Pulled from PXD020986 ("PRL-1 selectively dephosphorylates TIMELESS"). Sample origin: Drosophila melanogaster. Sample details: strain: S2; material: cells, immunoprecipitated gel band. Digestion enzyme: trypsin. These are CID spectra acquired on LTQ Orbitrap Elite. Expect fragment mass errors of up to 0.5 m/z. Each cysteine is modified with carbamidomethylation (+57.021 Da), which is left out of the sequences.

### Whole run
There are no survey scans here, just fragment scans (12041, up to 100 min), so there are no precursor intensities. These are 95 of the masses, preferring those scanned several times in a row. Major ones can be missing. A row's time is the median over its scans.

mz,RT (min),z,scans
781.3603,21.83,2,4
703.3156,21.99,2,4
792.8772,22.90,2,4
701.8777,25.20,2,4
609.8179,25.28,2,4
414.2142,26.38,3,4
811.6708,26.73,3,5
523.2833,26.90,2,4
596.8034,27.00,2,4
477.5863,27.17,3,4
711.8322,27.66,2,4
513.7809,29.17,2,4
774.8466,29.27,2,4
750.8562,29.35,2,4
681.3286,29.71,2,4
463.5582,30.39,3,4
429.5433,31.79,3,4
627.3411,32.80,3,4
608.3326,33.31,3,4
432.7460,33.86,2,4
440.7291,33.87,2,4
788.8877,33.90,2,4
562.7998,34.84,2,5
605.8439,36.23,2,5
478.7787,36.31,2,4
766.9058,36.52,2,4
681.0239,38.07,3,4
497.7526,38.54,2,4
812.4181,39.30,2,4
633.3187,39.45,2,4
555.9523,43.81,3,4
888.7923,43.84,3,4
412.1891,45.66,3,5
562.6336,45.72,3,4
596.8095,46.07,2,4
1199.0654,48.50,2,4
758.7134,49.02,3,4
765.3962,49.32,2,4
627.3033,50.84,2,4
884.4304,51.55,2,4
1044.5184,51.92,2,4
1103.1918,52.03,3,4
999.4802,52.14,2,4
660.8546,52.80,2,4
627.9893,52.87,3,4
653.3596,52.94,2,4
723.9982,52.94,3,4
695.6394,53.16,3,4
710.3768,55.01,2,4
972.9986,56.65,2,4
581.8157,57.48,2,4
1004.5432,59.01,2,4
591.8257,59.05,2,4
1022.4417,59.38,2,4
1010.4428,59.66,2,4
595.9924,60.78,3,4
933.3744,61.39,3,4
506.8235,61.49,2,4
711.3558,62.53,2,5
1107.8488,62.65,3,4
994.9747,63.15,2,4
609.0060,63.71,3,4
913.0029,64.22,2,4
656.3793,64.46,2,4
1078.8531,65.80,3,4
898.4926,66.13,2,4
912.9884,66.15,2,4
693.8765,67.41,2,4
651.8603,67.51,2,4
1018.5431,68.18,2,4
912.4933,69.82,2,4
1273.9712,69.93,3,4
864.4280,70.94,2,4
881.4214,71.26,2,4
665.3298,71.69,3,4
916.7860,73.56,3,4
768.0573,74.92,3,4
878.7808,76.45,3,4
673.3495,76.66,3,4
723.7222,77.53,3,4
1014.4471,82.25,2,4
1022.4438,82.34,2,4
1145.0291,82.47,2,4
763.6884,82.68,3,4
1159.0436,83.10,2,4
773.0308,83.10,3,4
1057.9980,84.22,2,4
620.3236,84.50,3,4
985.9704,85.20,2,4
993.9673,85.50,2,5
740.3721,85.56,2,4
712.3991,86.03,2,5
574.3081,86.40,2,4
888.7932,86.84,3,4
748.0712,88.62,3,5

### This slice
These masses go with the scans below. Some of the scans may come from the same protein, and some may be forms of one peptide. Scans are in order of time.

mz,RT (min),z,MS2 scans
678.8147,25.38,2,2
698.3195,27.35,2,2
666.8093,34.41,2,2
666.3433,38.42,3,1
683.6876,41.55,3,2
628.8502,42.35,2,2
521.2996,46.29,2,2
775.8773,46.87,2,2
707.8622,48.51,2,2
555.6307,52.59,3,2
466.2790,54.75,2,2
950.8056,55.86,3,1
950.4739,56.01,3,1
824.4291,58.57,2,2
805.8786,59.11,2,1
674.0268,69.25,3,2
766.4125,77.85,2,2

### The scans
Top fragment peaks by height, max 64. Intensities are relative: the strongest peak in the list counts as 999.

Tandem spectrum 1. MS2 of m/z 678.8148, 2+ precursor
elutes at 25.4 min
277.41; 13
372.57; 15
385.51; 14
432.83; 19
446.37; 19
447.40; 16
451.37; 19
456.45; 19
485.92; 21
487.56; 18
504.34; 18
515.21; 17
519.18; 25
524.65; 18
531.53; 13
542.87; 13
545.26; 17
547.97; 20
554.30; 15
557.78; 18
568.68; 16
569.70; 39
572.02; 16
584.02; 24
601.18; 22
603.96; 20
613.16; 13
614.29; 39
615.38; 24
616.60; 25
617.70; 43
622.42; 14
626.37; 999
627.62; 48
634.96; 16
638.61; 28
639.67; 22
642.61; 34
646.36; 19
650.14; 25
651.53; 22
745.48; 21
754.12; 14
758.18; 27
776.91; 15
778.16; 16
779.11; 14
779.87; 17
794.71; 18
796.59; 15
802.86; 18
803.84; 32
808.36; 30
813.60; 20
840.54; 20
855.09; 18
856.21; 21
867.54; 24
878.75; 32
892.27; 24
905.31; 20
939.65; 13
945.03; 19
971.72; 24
Annotated peaks: nothing assigned
Candidate: no peptide assigned

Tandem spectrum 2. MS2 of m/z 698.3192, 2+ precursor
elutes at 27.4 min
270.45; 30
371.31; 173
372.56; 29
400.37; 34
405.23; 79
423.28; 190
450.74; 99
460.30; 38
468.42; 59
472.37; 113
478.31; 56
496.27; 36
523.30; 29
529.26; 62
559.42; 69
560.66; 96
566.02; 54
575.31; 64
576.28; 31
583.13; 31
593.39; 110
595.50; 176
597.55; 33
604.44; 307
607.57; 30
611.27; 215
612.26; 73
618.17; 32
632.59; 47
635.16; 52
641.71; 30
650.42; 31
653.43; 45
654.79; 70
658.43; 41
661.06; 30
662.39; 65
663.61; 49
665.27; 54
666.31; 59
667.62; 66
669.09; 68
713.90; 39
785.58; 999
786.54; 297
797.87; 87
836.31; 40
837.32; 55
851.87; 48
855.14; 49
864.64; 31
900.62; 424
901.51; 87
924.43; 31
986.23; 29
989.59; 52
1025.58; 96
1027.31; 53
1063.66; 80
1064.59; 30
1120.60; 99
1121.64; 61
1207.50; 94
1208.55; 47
Annotated peaks: 371.31 y3 +PVR, 472.37 y4 +T, 559.42 y5 +S, 785.58 y7 +PE, 900.62 y8 +D, 450.74 y8++, 1063.66 y9 +Y, 1120.60 y10 +G, 560.66 y10++, 1207.50 y11 +S, 604.44 y11++, 496.27 b5, 611.27 b6 +D, 837.32 b8 +PE, 924.43 b9 +S, 1025.58 b10 +T, 595.50 y11-H2O++, 478.31 b5-H2O, 593.39 b6-H2O, 468.42 a5, 612.26 b6 iso1, 786.54 y7 iso1, 901.51 y8 iso1, 1064.59 y9 iso1, 1121.64 y10 iso1, 1208.55 y11 iso1
Candidate: STSGYDPESTPVR
Estimated confidence: 99%

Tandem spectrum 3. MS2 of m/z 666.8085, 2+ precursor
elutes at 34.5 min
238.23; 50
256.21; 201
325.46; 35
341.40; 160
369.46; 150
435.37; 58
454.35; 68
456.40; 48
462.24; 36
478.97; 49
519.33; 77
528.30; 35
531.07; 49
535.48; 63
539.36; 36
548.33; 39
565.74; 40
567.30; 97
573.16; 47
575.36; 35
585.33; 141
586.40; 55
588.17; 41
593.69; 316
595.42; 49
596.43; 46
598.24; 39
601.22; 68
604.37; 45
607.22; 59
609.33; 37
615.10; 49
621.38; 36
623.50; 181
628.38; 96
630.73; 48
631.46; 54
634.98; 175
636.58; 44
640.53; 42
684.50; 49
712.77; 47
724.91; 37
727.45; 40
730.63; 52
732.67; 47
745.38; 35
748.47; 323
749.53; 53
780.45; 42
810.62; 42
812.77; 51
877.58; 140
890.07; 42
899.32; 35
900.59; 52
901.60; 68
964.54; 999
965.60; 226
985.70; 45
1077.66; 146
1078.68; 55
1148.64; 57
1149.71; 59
Annotated peaks: 528.30 y4, 748.47 y6 +YG, 877.58 y7 +E, 964.54 y8 +S, 1077.66 y9 +I, 539.36 y9++, 1148.64 y10 +A, 623.50 y11++ +P, 256.21 b3 +SPA, 369.46 b4 +I, 456.40 b5 +S, 238.23 b3-H2O, 341.40 a4, 567.30 b6-H2O or y5-H2O, 585.33 y5 or b6, 749.53 y6 iso1, 965.60 y8 iso1, 1078.68 y9 iso1
Candidate: SPAISEYGM[Oxidation]YAK
Estimated confidence: 99%

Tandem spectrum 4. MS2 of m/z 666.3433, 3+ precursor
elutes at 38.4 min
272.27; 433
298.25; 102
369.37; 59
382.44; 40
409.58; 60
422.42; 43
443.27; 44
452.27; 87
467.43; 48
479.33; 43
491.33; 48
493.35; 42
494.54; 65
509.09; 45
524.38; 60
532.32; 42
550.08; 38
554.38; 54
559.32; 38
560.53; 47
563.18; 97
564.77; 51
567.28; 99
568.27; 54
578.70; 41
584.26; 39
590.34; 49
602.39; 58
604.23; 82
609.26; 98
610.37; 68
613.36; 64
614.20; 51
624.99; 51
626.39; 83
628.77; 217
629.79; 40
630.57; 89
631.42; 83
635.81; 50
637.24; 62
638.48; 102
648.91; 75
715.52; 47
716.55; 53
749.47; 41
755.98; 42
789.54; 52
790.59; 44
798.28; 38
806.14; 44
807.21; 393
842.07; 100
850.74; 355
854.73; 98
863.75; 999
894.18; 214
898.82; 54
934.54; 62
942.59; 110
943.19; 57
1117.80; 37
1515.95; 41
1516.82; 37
Annotated peaks: 272.27 y2 +PR, 749.47 y6, 934.54 y8 +AN, 1515.95 y13, 850.74 y15++ +PS, 894.18 y16++ +S, 942.59 y17++ +P, 628.77 y17+++, 298.25 b3 +IPS, 638.48 b6 +PSR, 624.99 b12++, 806.14 b15++ +SFQ, 863.75 b16++ +D, 369.37 y3-H2O, 854.73 b16-H2O++, 1516.82 y13 iso1
Candidate: IPSPSRPSIQANSFQDPR
Estimated confidence: 98%

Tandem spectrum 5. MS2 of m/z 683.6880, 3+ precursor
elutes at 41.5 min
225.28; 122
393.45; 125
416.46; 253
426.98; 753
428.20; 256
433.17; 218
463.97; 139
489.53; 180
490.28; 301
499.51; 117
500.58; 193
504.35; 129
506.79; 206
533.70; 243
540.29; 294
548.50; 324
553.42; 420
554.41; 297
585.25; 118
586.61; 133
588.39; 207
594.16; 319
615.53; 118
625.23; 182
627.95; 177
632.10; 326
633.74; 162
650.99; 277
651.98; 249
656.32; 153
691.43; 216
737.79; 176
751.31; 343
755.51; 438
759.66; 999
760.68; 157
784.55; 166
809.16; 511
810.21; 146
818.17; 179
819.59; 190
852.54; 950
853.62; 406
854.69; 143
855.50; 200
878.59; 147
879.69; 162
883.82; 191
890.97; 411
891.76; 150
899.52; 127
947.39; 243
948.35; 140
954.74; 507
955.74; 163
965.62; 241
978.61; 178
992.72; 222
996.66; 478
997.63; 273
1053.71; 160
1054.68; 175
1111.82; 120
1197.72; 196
Annotated peaks: 416.46 y4, 553.42 y5 +H, 755.51 y7 +SD, 852.54 y8 +P, 426.98 y8++, 996.66 y10 +GS, 548.50 y11++ +V, 633.74 y13++ +VA, 759.66 y15++ +HD, 809.16 y16++ +V, 594.16 y17+++ +Y, 947.39 y18++ +I, 632.10 y18+++, 784.55 b7, 954.74 b9 +VA, 1053.71 b10 +V, 1197.72 b12 +GS, 978.61 y10-H2O, 853.62 y8 iso1, 955.74 b9 iso1, 997.63 y10 iso1
Candidate: VGIYVHDVAVGSPSDHAGIR
Estimated confidence: 99%

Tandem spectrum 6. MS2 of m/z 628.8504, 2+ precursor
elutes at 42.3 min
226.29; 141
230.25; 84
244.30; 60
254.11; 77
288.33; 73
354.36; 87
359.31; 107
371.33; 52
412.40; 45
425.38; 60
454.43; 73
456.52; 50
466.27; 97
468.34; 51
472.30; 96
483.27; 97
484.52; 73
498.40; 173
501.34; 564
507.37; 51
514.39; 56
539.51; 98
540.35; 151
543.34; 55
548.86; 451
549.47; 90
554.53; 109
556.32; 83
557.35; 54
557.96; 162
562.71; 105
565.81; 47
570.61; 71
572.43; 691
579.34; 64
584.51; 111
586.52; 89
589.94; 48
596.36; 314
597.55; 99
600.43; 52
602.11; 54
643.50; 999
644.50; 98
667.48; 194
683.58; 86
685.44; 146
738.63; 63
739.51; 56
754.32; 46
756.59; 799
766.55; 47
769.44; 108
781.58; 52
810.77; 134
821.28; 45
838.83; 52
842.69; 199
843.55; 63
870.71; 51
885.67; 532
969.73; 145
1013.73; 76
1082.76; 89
Annotated peaks: 288.33 y2 +LR, 572.43 y5 +ANV, 643.50 y6 +A, 756.59 y7 +I, 885.67 y8 +E, 1013.73 y9 +Q, 507.37 y9++, 557.96 y10++ +T, 244.30 b3 +AAT, 685.44 b7, 969.73 b10 +ANV, 1082.76 b11 +L, 554.53 y5-H2O, 498.40 y9-H2O++, 548.86 y10-H2O++, 584.51 y11-H2O++, 226.29 b3-H2O, 354.36 b4-H2O, 483.27 b5-H2O, 596.36 b6-H2O, 667.48 b7-H2O, 501.34 b5 or y4, 597.55 b6-H2O iso1, 644.50 y6 iso1
Candidate: AATQEIAANVLR
Estimated confidence: 99%

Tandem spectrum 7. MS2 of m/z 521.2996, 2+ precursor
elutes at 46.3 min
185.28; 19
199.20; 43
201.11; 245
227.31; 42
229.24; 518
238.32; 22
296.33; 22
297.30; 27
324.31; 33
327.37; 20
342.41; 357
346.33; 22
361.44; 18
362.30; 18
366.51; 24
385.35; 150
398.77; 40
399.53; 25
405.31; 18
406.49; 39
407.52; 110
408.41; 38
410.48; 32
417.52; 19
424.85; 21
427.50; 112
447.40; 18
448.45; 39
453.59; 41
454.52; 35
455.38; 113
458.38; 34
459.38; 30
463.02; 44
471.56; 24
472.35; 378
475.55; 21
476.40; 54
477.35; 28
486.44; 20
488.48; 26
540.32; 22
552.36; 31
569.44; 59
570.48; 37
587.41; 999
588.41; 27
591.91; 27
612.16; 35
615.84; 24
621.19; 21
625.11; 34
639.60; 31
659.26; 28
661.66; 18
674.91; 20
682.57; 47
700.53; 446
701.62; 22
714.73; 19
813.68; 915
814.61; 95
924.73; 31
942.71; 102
Annotated peaks: 385.35 y3 +PIR, 472.35 y4 +S, 587.41 y5 +D, 700.53 y6 +L, 813.68 y7 +L, 407.52 y7++, 942.71 y8 +E, 229.24 b2 +VE, 342.41 b3 +L, 455.38 b4 +L, 569.44 y5-H2O, 682.57 y6-H2O, 924.73 y8-H2O, 324.31 b3-H2O, 552.36 b5-H2O, 201.11 a2, 427.50 a4, 588.41 y5 iso1, 701.62 y6 iso1, 814.61 y7 iso1
Candidate: VELLDSPIR
Estimated confidence: 99%

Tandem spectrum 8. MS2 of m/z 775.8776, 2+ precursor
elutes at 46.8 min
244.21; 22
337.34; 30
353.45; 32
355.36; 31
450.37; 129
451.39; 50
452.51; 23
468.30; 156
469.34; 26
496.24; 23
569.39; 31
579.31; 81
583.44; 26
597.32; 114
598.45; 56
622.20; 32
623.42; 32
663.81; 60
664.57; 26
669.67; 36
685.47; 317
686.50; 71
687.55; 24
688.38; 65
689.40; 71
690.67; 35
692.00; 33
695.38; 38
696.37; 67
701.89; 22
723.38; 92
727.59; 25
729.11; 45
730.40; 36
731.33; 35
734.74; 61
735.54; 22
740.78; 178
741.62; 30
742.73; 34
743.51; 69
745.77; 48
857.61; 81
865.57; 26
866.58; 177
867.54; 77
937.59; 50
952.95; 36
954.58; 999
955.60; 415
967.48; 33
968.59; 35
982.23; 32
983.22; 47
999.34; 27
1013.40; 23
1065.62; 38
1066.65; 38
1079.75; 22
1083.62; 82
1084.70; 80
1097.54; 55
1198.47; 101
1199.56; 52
Annotated peaks: 598.45 y4, 685.47 y5 +S, 857.61 y7 +GD, 954.58 y8 +P, 1083.62 y9 +E, 1198.47 y10 +D, 353.45 b3 +[Gln->pyro-Glu]-QIK, 468.30 b4 +D, 597.32 b5 +E, 866.58 b8 +PGD, 937.59 y8-NH3, 1065.62 y9-H2O, 450.37 b4-H2O, 579.31 b5-H2O, 569.39 a5, 723.38 a7, 469.34 b4 iso1, 686.50 y5 iso1, 867.54 b8 iso1, 955.60 y8 iso1, 1199.56 y10 iso1
Candidate: [Gln->pyro-Glu]-QIKDEPGDSFYIR
Estimated confidence: 99%

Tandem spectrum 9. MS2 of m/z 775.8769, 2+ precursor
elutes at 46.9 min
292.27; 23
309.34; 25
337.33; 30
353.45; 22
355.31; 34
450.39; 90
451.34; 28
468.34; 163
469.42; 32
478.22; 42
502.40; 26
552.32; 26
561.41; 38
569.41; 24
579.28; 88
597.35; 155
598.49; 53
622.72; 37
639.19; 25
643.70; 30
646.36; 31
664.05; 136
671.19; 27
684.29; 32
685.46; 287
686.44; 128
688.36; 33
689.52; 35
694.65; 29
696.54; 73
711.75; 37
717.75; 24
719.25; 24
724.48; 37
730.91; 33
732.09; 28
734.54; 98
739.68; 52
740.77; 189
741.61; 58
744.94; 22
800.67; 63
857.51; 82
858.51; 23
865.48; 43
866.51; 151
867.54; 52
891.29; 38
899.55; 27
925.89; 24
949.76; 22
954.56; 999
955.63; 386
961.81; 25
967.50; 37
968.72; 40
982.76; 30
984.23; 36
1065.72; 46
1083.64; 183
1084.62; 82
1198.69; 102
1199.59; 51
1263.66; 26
The same precursor as scan 8 and at about the same time. The peaks in common include scan 8's b4, b5, b8, y5, y7, y8, y9 and y10.
Annotated peaks: 685.46 y5, 857.51 y7 +GD, 954.56 y8 +P, 1083.64 y9 +E, 1198.69 y10 +D, 664.05 y11++ +K, 353.45 b3 +[Gln->pyro-Glu]-QIK, 468.34 b4 +D, 597.35 b5 +E, 866.51 b8 +PGD, 1263.66 b11 +SFY, 450.39 b4-H2O, 579.28 b5-H2O, 734.54 b7-NH3, 569.41 a5, 469.42 b4 iso1, 686.44 y5 iso1, 858.51 y7 iso1, 867.54 b8 iso1, 955.63 y8 iso1, 1084.62 y9 iso1, 1199.59 y10 iso1
Candidate: [Gln->pyro-Glu]-QIKDEPGDSFYIR
Estimated confidence: 99%

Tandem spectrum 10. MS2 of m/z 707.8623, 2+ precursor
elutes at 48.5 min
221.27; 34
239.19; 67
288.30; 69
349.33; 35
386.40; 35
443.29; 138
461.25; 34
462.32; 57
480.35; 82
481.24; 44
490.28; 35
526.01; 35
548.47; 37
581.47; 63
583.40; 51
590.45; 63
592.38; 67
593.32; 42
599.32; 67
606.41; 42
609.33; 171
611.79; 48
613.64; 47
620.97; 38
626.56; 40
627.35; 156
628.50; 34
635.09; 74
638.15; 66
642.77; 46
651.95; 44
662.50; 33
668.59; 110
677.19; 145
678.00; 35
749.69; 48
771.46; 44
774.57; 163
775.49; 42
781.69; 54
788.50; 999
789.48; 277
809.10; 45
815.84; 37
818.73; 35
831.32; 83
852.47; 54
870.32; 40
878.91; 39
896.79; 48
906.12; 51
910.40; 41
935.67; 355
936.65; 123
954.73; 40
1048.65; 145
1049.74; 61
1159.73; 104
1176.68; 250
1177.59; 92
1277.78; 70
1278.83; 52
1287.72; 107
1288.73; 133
Annotated peaks: 443.29 y5, 590.45 y6 +F, 788.50 y8 +PT, 935.67 y9 +F, 1048.65 y10 +L, 1176.68 y11 +Q, 1277.78 y12 +T, 239.19 b2 +HT, 480.35 b4 +QL, 627.35 b5 +F, 771.46 y8-NH3, 1159.73 y11-NH3, 221.27 b2-H2O, 349.33 b3-H2O, 462.32 b4-H2O, 609.33 b5-H2O, 599.32 a5, 628.50 b5 iso1, 789.48 y8 iso1, 936.65 y9 iso1, 1049.74 y10 iso1, 1177.59 y11 iso1, 1278.83 y12 iso1
Candidate: HTQLFPTFGPGGR
Estimated confidence: 99%

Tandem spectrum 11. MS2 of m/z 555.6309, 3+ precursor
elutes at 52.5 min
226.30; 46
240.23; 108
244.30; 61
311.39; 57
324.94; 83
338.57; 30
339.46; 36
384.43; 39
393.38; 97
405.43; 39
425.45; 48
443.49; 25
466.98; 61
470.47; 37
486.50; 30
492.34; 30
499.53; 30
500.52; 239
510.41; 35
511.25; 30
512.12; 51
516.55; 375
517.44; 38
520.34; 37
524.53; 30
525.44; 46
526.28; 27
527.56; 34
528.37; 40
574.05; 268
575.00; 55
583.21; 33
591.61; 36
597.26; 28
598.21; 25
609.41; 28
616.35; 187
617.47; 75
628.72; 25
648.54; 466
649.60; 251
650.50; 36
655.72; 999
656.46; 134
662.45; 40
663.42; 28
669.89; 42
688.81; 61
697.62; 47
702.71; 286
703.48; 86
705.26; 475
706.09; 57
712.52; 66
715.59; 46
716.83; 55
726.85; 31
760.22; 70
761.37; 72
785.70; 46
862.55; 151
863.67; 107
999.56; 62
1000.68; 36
Annotated peaks: 244.30 y2 +PK, 648.54 y6, 324.94 y6++, 393.38 y7++ +H, 466.98 y8++ +F, 516.55 y9++ +V, 574.05 y10++ +D, 655.72 y11++ +Y, 705.26 y12++ +V, 240.23 b2-NH3, 616.35 b5-H2O, 862.55 b7-H2O, 500.52 b8-H2O++, 702.71 b12-H2O++ or b12-NH3++, 617.47 b5-H2O iso1, 649.60 y6 iso1, 863.67 b7-H2O iso1
Candidate: QQVYDVFHPPPLPK
Estimated confidence: 99%

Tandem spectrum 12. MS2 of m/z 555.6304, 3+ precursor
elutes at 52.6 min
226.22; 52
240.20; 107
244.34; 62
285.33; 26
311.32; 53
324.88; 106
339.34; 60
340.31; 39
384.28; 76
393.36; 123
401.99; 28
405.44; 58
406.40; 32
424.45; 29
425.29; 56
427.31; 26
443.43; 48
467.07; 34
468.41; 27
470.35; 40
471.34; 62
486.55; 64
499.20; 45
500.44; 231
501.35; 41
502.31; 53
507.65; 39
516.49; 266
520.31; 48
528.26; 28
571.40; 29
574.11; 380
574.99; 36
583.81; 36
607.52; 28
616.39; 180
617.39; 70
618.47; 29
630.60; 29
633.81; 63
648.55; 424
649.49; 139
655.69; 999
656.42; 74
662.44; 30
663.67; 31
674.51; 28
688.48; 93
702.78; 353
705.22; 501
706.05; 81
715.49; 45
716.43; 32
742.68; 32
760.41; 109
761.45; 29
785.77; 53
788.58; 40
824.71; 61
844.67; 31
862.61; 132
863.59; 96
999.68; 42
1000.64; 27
Same precursor as scan 11 and at about the same time. Shared peaks include that scan's y6, y6++, y7++, y8++, y9++, y10++, y11++ and y12++.
Annotated peaks: 244.34 y2 +PK, 648.55 y6, 324.88 y6++, 393.36 y7++ +H, 467.07 y8++ +F, 516.49 y9++ +V, 574.11 y10++ +D, 655.69 y11++ +Y, 705.22 y12++ +V, 240.20 b2-NH3, 502.31 b4-NH3, 616.39 b5-H2O, 715.49 b6-H2O, 862.61 b7-H2O, 500.44 b8-H2O++, 702.78 b12-H2O++, 649.49 y6 iso1
Candidate: QQVYDVFHPPPLPK
Estimated confidence: 99%

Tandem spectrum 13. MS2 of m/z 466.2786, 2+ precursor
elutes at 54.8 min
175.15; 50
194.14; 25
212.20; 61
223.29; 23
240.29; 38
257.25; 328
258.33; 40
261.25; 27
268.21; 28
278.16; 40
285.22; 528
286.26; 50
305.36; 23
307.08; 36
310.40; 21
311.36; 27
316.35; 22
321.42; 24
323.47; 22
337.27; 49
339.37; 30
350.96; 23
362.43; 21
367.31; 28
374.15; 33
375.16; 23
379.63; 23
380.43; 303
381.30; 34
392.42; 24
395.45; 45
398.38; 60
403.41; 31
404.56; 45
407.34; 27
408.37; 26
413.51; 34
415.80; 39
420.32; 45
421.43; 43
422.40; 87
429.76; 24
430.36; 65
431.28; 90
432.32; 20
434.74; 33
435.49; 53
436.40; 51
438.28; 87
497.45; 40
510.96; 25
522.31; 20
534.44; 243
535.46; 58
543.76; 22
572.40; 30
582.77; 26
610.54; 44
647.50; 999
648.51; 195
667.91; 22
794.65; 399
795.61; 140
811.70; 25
Annotated peaks: 175.15 y1 +R, 435.49 y3 +LF, 534.44 y4 +V, 647.50 y5 +L, 794.65 y6 +F, 285.22 b2 +HF, 398.38 b3 +L, 497.45 b4 +V, 610.54 b5 +L, 380.43 b3-H2O, 257.25 a2, 381.30 b3-H2O iso1, 535.46 y4 iso1, 648.51 y5 iso1, 795.61 y6 iso1
Candidate: HFLVLFR
Estimated confidence: 95%

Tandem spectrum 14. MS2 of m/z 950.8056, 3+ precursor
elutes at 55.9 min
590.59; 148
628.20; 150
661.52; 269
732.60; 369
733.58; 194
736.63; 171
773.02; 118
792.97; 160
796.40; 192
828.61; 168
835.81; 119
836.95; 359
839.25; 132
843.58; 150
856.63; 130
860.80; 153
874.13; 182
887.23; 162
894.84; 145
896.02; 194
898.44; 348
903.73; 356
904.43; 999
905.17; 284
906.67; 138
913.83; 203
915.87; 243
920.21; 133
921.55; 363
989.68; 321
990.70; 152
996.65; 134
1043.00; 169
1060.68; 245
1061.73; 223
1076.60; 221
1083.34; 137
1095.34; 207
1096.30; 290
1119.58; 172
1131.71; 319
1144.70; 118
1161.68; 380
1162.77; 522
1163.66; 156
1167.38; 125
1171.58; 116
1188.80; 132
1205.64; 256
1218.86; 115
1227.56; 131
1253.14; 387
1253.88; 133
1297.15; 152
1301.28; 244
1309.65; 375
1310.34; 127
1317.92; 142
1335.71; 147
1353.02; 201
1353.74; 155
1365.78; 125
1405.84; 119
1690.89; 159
Annotated peaks: 590.59 y5, 661.52 y6 +A, 732.60 y7 +A, 989.68 y9 +EQ, 1060.68 y10 +A, 1161.68 y11 +T, 1317.92 y13 +GV, 1119.58 b10, 1218.86 b11 +V, 896.02 b17++, 843.58 y8-NH3, 1144.70 y11-NH3, 887.23 b17-H2O++, 1353.02 b26++ or y26-H2O++, 733.58 y7 iso1, 990.70 y9 iso1
Candidate: KGDQILEYN[Deamidated]GVDLSGVTAEQAANEISK
Estimated confidence: 70%
Other contenders: KGDQ[Deamidated]ILEYNGVDLSGVTAEQAANEISK [5%]; something unlisted [25%]
Too few site-determining ions to place the modification firmly.

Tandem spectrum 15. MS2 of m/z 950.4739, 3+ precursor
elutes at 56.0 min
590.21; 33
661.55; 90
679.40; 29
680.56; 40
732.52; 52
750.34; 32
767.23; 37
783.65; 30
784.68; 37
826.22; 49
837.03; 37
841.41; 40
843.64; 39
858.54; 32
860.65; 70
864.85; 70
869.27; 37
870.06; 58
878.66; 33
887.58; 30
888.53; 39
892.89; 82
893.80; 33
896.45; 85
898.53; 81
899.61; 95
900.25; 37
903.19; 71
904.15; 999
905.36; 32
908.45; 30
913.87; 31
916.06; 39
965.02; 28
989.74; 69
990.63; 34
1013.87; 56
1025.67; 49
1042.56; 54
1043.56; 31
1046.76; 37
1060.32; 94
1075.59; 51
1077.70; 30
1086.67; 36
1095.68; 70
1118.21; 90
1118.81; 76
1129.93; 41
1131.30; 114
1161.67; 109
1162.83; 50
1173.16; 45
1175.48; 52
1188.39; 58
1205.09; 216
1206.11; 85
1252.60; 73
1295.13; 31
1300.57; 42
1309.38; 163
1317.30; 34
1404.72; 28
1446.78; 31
Annotated peaks: 661.55 y6, 732.52 y7 +A, 860.65 y8 +Q, 989.74 y9 +E, 1161.67 y11 +TA, 1404.72 y14 +SGV, 784.68 b7, 1118.81 b10 +YNG, 990.63 y9 iso1, 1162.83 y11 iso1
Candidate: KGDQILEYNGVDLSGVTAEQAANEISK
Estimated confidence: 90%

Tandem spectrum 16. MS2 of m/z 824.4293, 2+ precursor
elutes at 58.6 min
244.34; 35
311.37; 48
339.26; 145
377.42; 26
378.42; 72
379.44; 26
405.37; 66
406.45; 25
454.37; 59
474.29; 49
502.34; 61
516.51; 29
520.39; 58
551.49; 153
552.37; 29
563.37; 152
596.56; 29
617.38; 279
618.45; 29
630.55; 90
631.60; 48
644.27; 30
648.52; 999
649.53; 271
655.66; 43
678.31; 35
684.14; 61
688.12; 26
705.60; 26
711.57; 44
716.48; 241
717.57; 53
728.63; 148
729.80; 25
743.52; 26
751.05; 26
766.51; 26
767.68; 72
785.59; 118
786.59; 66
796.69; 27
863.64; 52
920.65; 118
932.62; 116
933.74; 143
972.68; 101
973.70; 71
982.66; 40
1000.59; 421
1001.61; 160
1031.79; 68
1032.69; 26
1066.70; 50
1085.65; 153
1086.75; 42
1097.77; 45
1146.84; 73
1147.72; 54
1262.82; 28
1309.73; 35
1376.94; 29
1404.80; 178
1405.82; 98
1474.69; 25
Relative to scan 12, the neutral mass is about 17.03 Da lighter. Recurring here: scan 12's y2, y6, y9++ and y11++.
Annotated peaks: 244.34 y2 +PK, 454.37 y4 +PL, 551.49 y5 +P, 648.52 y6 +P, 785.59 y7 +H, 932.62 y8 +F, 1031.79 y9 +V, 516.51 y9++, 1146.84 y10 +D, 1309.73 y11 +Y, 655.66 y11++, 339.26 b3 +[Gln->pyro-Glu]-QQV, 502.34 b4 +Y, 617.38 b5 +D, 716.48 b6 +V, 863.64 b7 +F, 1000.59 b8 +H, 1097.77 b9 +P, 1404.80 b12 +PPL, 630.55 y6-H2O, 982.66 b8-H2O, 311.37 a3, 474.29 a4, 552.37 y5 iso1, 618.45 b5 iso1, 649.53 y6 iso1, 717.57 b6 iso1, 786.59 y7 iso1, 1001.61 b8 iso1, 1032.69 y9 iso1, 1147.72 y10 iso1, 1405.82 b12 iso1
Candidate: [Gln->pyro-Glu]-QQVYDVFHPPPLPK
Estimated confidence: 99%

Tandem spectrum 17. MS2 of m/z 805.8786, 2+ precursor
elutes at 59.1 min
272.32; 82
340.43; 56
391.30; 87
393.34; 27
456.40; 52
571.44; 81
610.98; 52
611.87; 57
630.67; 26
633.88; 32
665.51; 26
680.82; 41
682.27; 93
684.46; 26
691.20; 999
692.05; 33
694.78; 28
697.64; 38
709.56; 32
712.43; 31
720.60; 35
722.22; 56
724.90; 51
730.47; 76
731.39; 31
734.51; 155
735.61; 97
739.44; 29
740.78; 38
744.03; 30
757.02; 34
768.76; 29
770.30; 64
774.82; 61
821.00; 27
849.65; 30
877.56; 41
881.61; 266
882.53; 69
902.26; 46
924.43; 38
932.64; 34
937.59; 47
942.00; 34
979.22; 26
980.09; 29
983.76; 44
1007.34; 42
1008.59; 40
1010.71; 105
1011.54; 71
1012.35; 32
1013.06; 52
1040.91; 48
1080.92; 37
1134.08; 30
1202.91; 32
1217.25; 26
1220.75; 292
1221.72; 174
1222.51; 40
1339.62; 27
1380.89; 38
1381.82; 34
Annotated peaks: 272.32 y2 +PR, 456.40 y4 +AL, 571.44 y5 +D, 734.51 y6 +Y, 881.61 y7 +F, 1010.71 y8 +E, 1220.75 y10 +PL, 610.98 y10++, 1380.89 y11 +C, 691.20 y11++, 391.30 b3 +TEC, 730.47 b6 +PLE, 877.56 b7 +F, 1339.62 b11, 712.43 b6-H2O, 731.39 b6 iso1, 882.53 y7 iso1, 1011.54 y8 iso1, 1221.72 y10 iso1, 1381.82 y11 iso1
Candidate: TECPLEFYDALPR
Estimated confidence: 99%

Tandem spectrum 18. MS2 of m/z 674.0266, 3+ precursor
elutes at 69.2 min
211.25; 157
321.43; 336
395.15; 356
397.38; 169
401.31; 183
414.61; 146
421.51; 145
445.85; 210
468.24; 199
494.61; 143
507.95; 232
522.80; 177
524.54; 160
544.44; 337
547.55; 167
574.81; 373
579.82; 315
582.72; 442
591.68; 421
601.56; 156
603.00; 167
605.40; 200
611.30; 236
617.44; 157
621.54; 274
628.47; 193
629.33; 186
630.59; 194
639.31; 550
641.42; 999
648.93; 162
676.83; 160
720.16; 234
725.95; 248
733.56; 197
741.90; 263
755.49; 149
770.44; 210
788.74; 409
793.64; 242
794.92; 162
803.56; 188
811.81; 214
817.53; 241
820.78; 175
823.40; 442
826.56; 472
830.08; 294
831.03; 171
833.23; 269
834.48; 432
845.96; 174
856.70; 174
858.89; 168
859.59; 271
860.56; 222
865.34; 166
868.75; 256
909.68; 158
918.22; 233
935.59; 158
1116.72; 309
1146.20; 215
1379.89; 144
Annotated peaks: 544.44 y5, 641.42 y6 +P, 321.43 y6++, 788.74 y7 +F, 395.15 y7++, 524.54 y9++ +CV, 720.16 y12++ +VEY, 755.49 y13++ +A, 397.38 b4, 582.72 b6 +NA, 1379.89 b12, 793.64 b8-NH3
Candidate: GIILNAVEYCVFPGVVNR
Estimated confidence: 99%

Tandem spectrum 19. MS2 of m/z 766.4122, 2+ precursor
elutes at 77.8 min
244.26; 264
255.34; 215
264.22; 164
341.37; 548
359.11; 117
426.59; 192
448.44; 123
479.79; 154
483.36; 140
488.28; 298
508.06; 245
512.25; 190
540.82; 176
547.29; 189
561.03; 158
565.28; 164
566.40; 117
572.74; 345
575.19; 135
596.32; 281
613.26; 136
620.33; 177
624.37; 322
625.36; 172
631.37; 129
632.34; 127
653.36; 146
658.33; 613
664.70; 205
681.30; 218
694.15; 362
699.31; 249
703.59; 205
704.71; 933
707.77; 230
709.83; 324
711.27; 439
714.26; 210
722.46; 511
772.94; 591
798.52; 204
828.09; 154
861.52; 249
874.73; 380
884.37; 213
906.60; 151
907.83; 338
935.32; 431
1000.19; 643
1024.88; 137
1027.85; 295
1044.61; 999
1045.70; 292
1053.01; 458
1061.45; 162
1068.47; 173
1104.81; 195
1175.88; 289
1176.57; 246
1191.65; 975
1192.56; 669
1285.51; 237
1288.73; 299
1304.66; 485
Annotated peaks: 244.26 y2 +PK, 658.33 y6, 884.37 y8 +LI, 1044.61 y9 +C, 1191.65 y10 +F, 596.32 y10++, 1304.66 y11 +L, 709.83 y12++ +L, 341.37 b3 +NLL, 488.28 b4 +F, 874.73 b7 +CLI, 1288.73 b11, 631.37 b5-NH3, 620.33 a5, 1045.70 y9 iso1, 1192.56 y10 iso1
Candidate: NLLFCLIDADIPK
Estimated confidence: 99%

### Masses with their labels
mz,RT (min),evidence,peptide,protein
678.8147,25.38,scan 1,unknown,-
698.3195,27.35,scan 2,STSGYDPESTPVR,Patronin
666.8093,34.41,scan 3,SPAISEYGM[Oxidation]YAK,Dlg5
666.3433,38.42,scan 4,IPSPSRPSIQANSFQDPR,Patronin
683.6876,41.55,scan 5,VGIYVHDVAVGSPSDHAGIR,Dlg5
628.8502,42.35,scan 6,AATQEIAANVLR,Dlg5
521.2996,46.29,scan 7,VELLDSPIR,Dlg5
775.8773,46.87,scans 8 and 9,[Gln->pyro-Glu]-QIKDEPGDSFYIR,Dlg5
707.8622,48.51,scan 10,HTQLFPTFGPGGR,Dlg5
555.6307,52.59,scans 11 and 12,QQVYDVFHPPPLPK,Dlg5
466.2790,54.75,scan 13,HFLVLFR,Patronin
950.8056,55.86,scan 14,KGDQILEYN[Deamidated]GVDLSGVTAEQAANEISK (uncertain),"Dlg5, if the peptide is right"
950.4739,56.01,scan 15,KGDQILEYNGVDLSGVTAEQAANEISK,Dlg5
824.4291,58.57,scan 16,[Gln->pyro-Glu]-QQVYDVFHPPPLPK,Dlg5
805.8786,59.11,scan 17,TECPLEFYDALPR,Dcr-2
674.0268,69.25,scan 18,GIILNAVEYCVFPGVVNR,Patronin
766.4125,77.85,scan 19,NLLFCLIDADIPK,Dcr-2

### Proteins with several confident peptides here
- Scans 2, 4, 13 and 18: 4 peptides of Patronin (Patronin, A1ZAU8). These scans cover residues 562-574, 1060-1077, 1503-1520 and 1537-1543 of its 1630 residues.
- Scans 3, 5, 6, 7, 8, 9, 10, 11, 12, 15 and 16: 8 peptides of Discs large 5, isoform A (Dlg5, Q9VKG8). These scans cover residues 942-955, 1000-1011, 1053-1065, 1347-1358, 1520-1566, 1584-1596 and 1729-1737 of its 1916 residues. Scan 14 may belong here too.
- Scans 17 and 19: 2 peptides of Endoribonuclease Dcr-2 (Dcr-2, A1ZAW0). These scans cover residues 707-719 and 1252-1264 of its 1722 residues.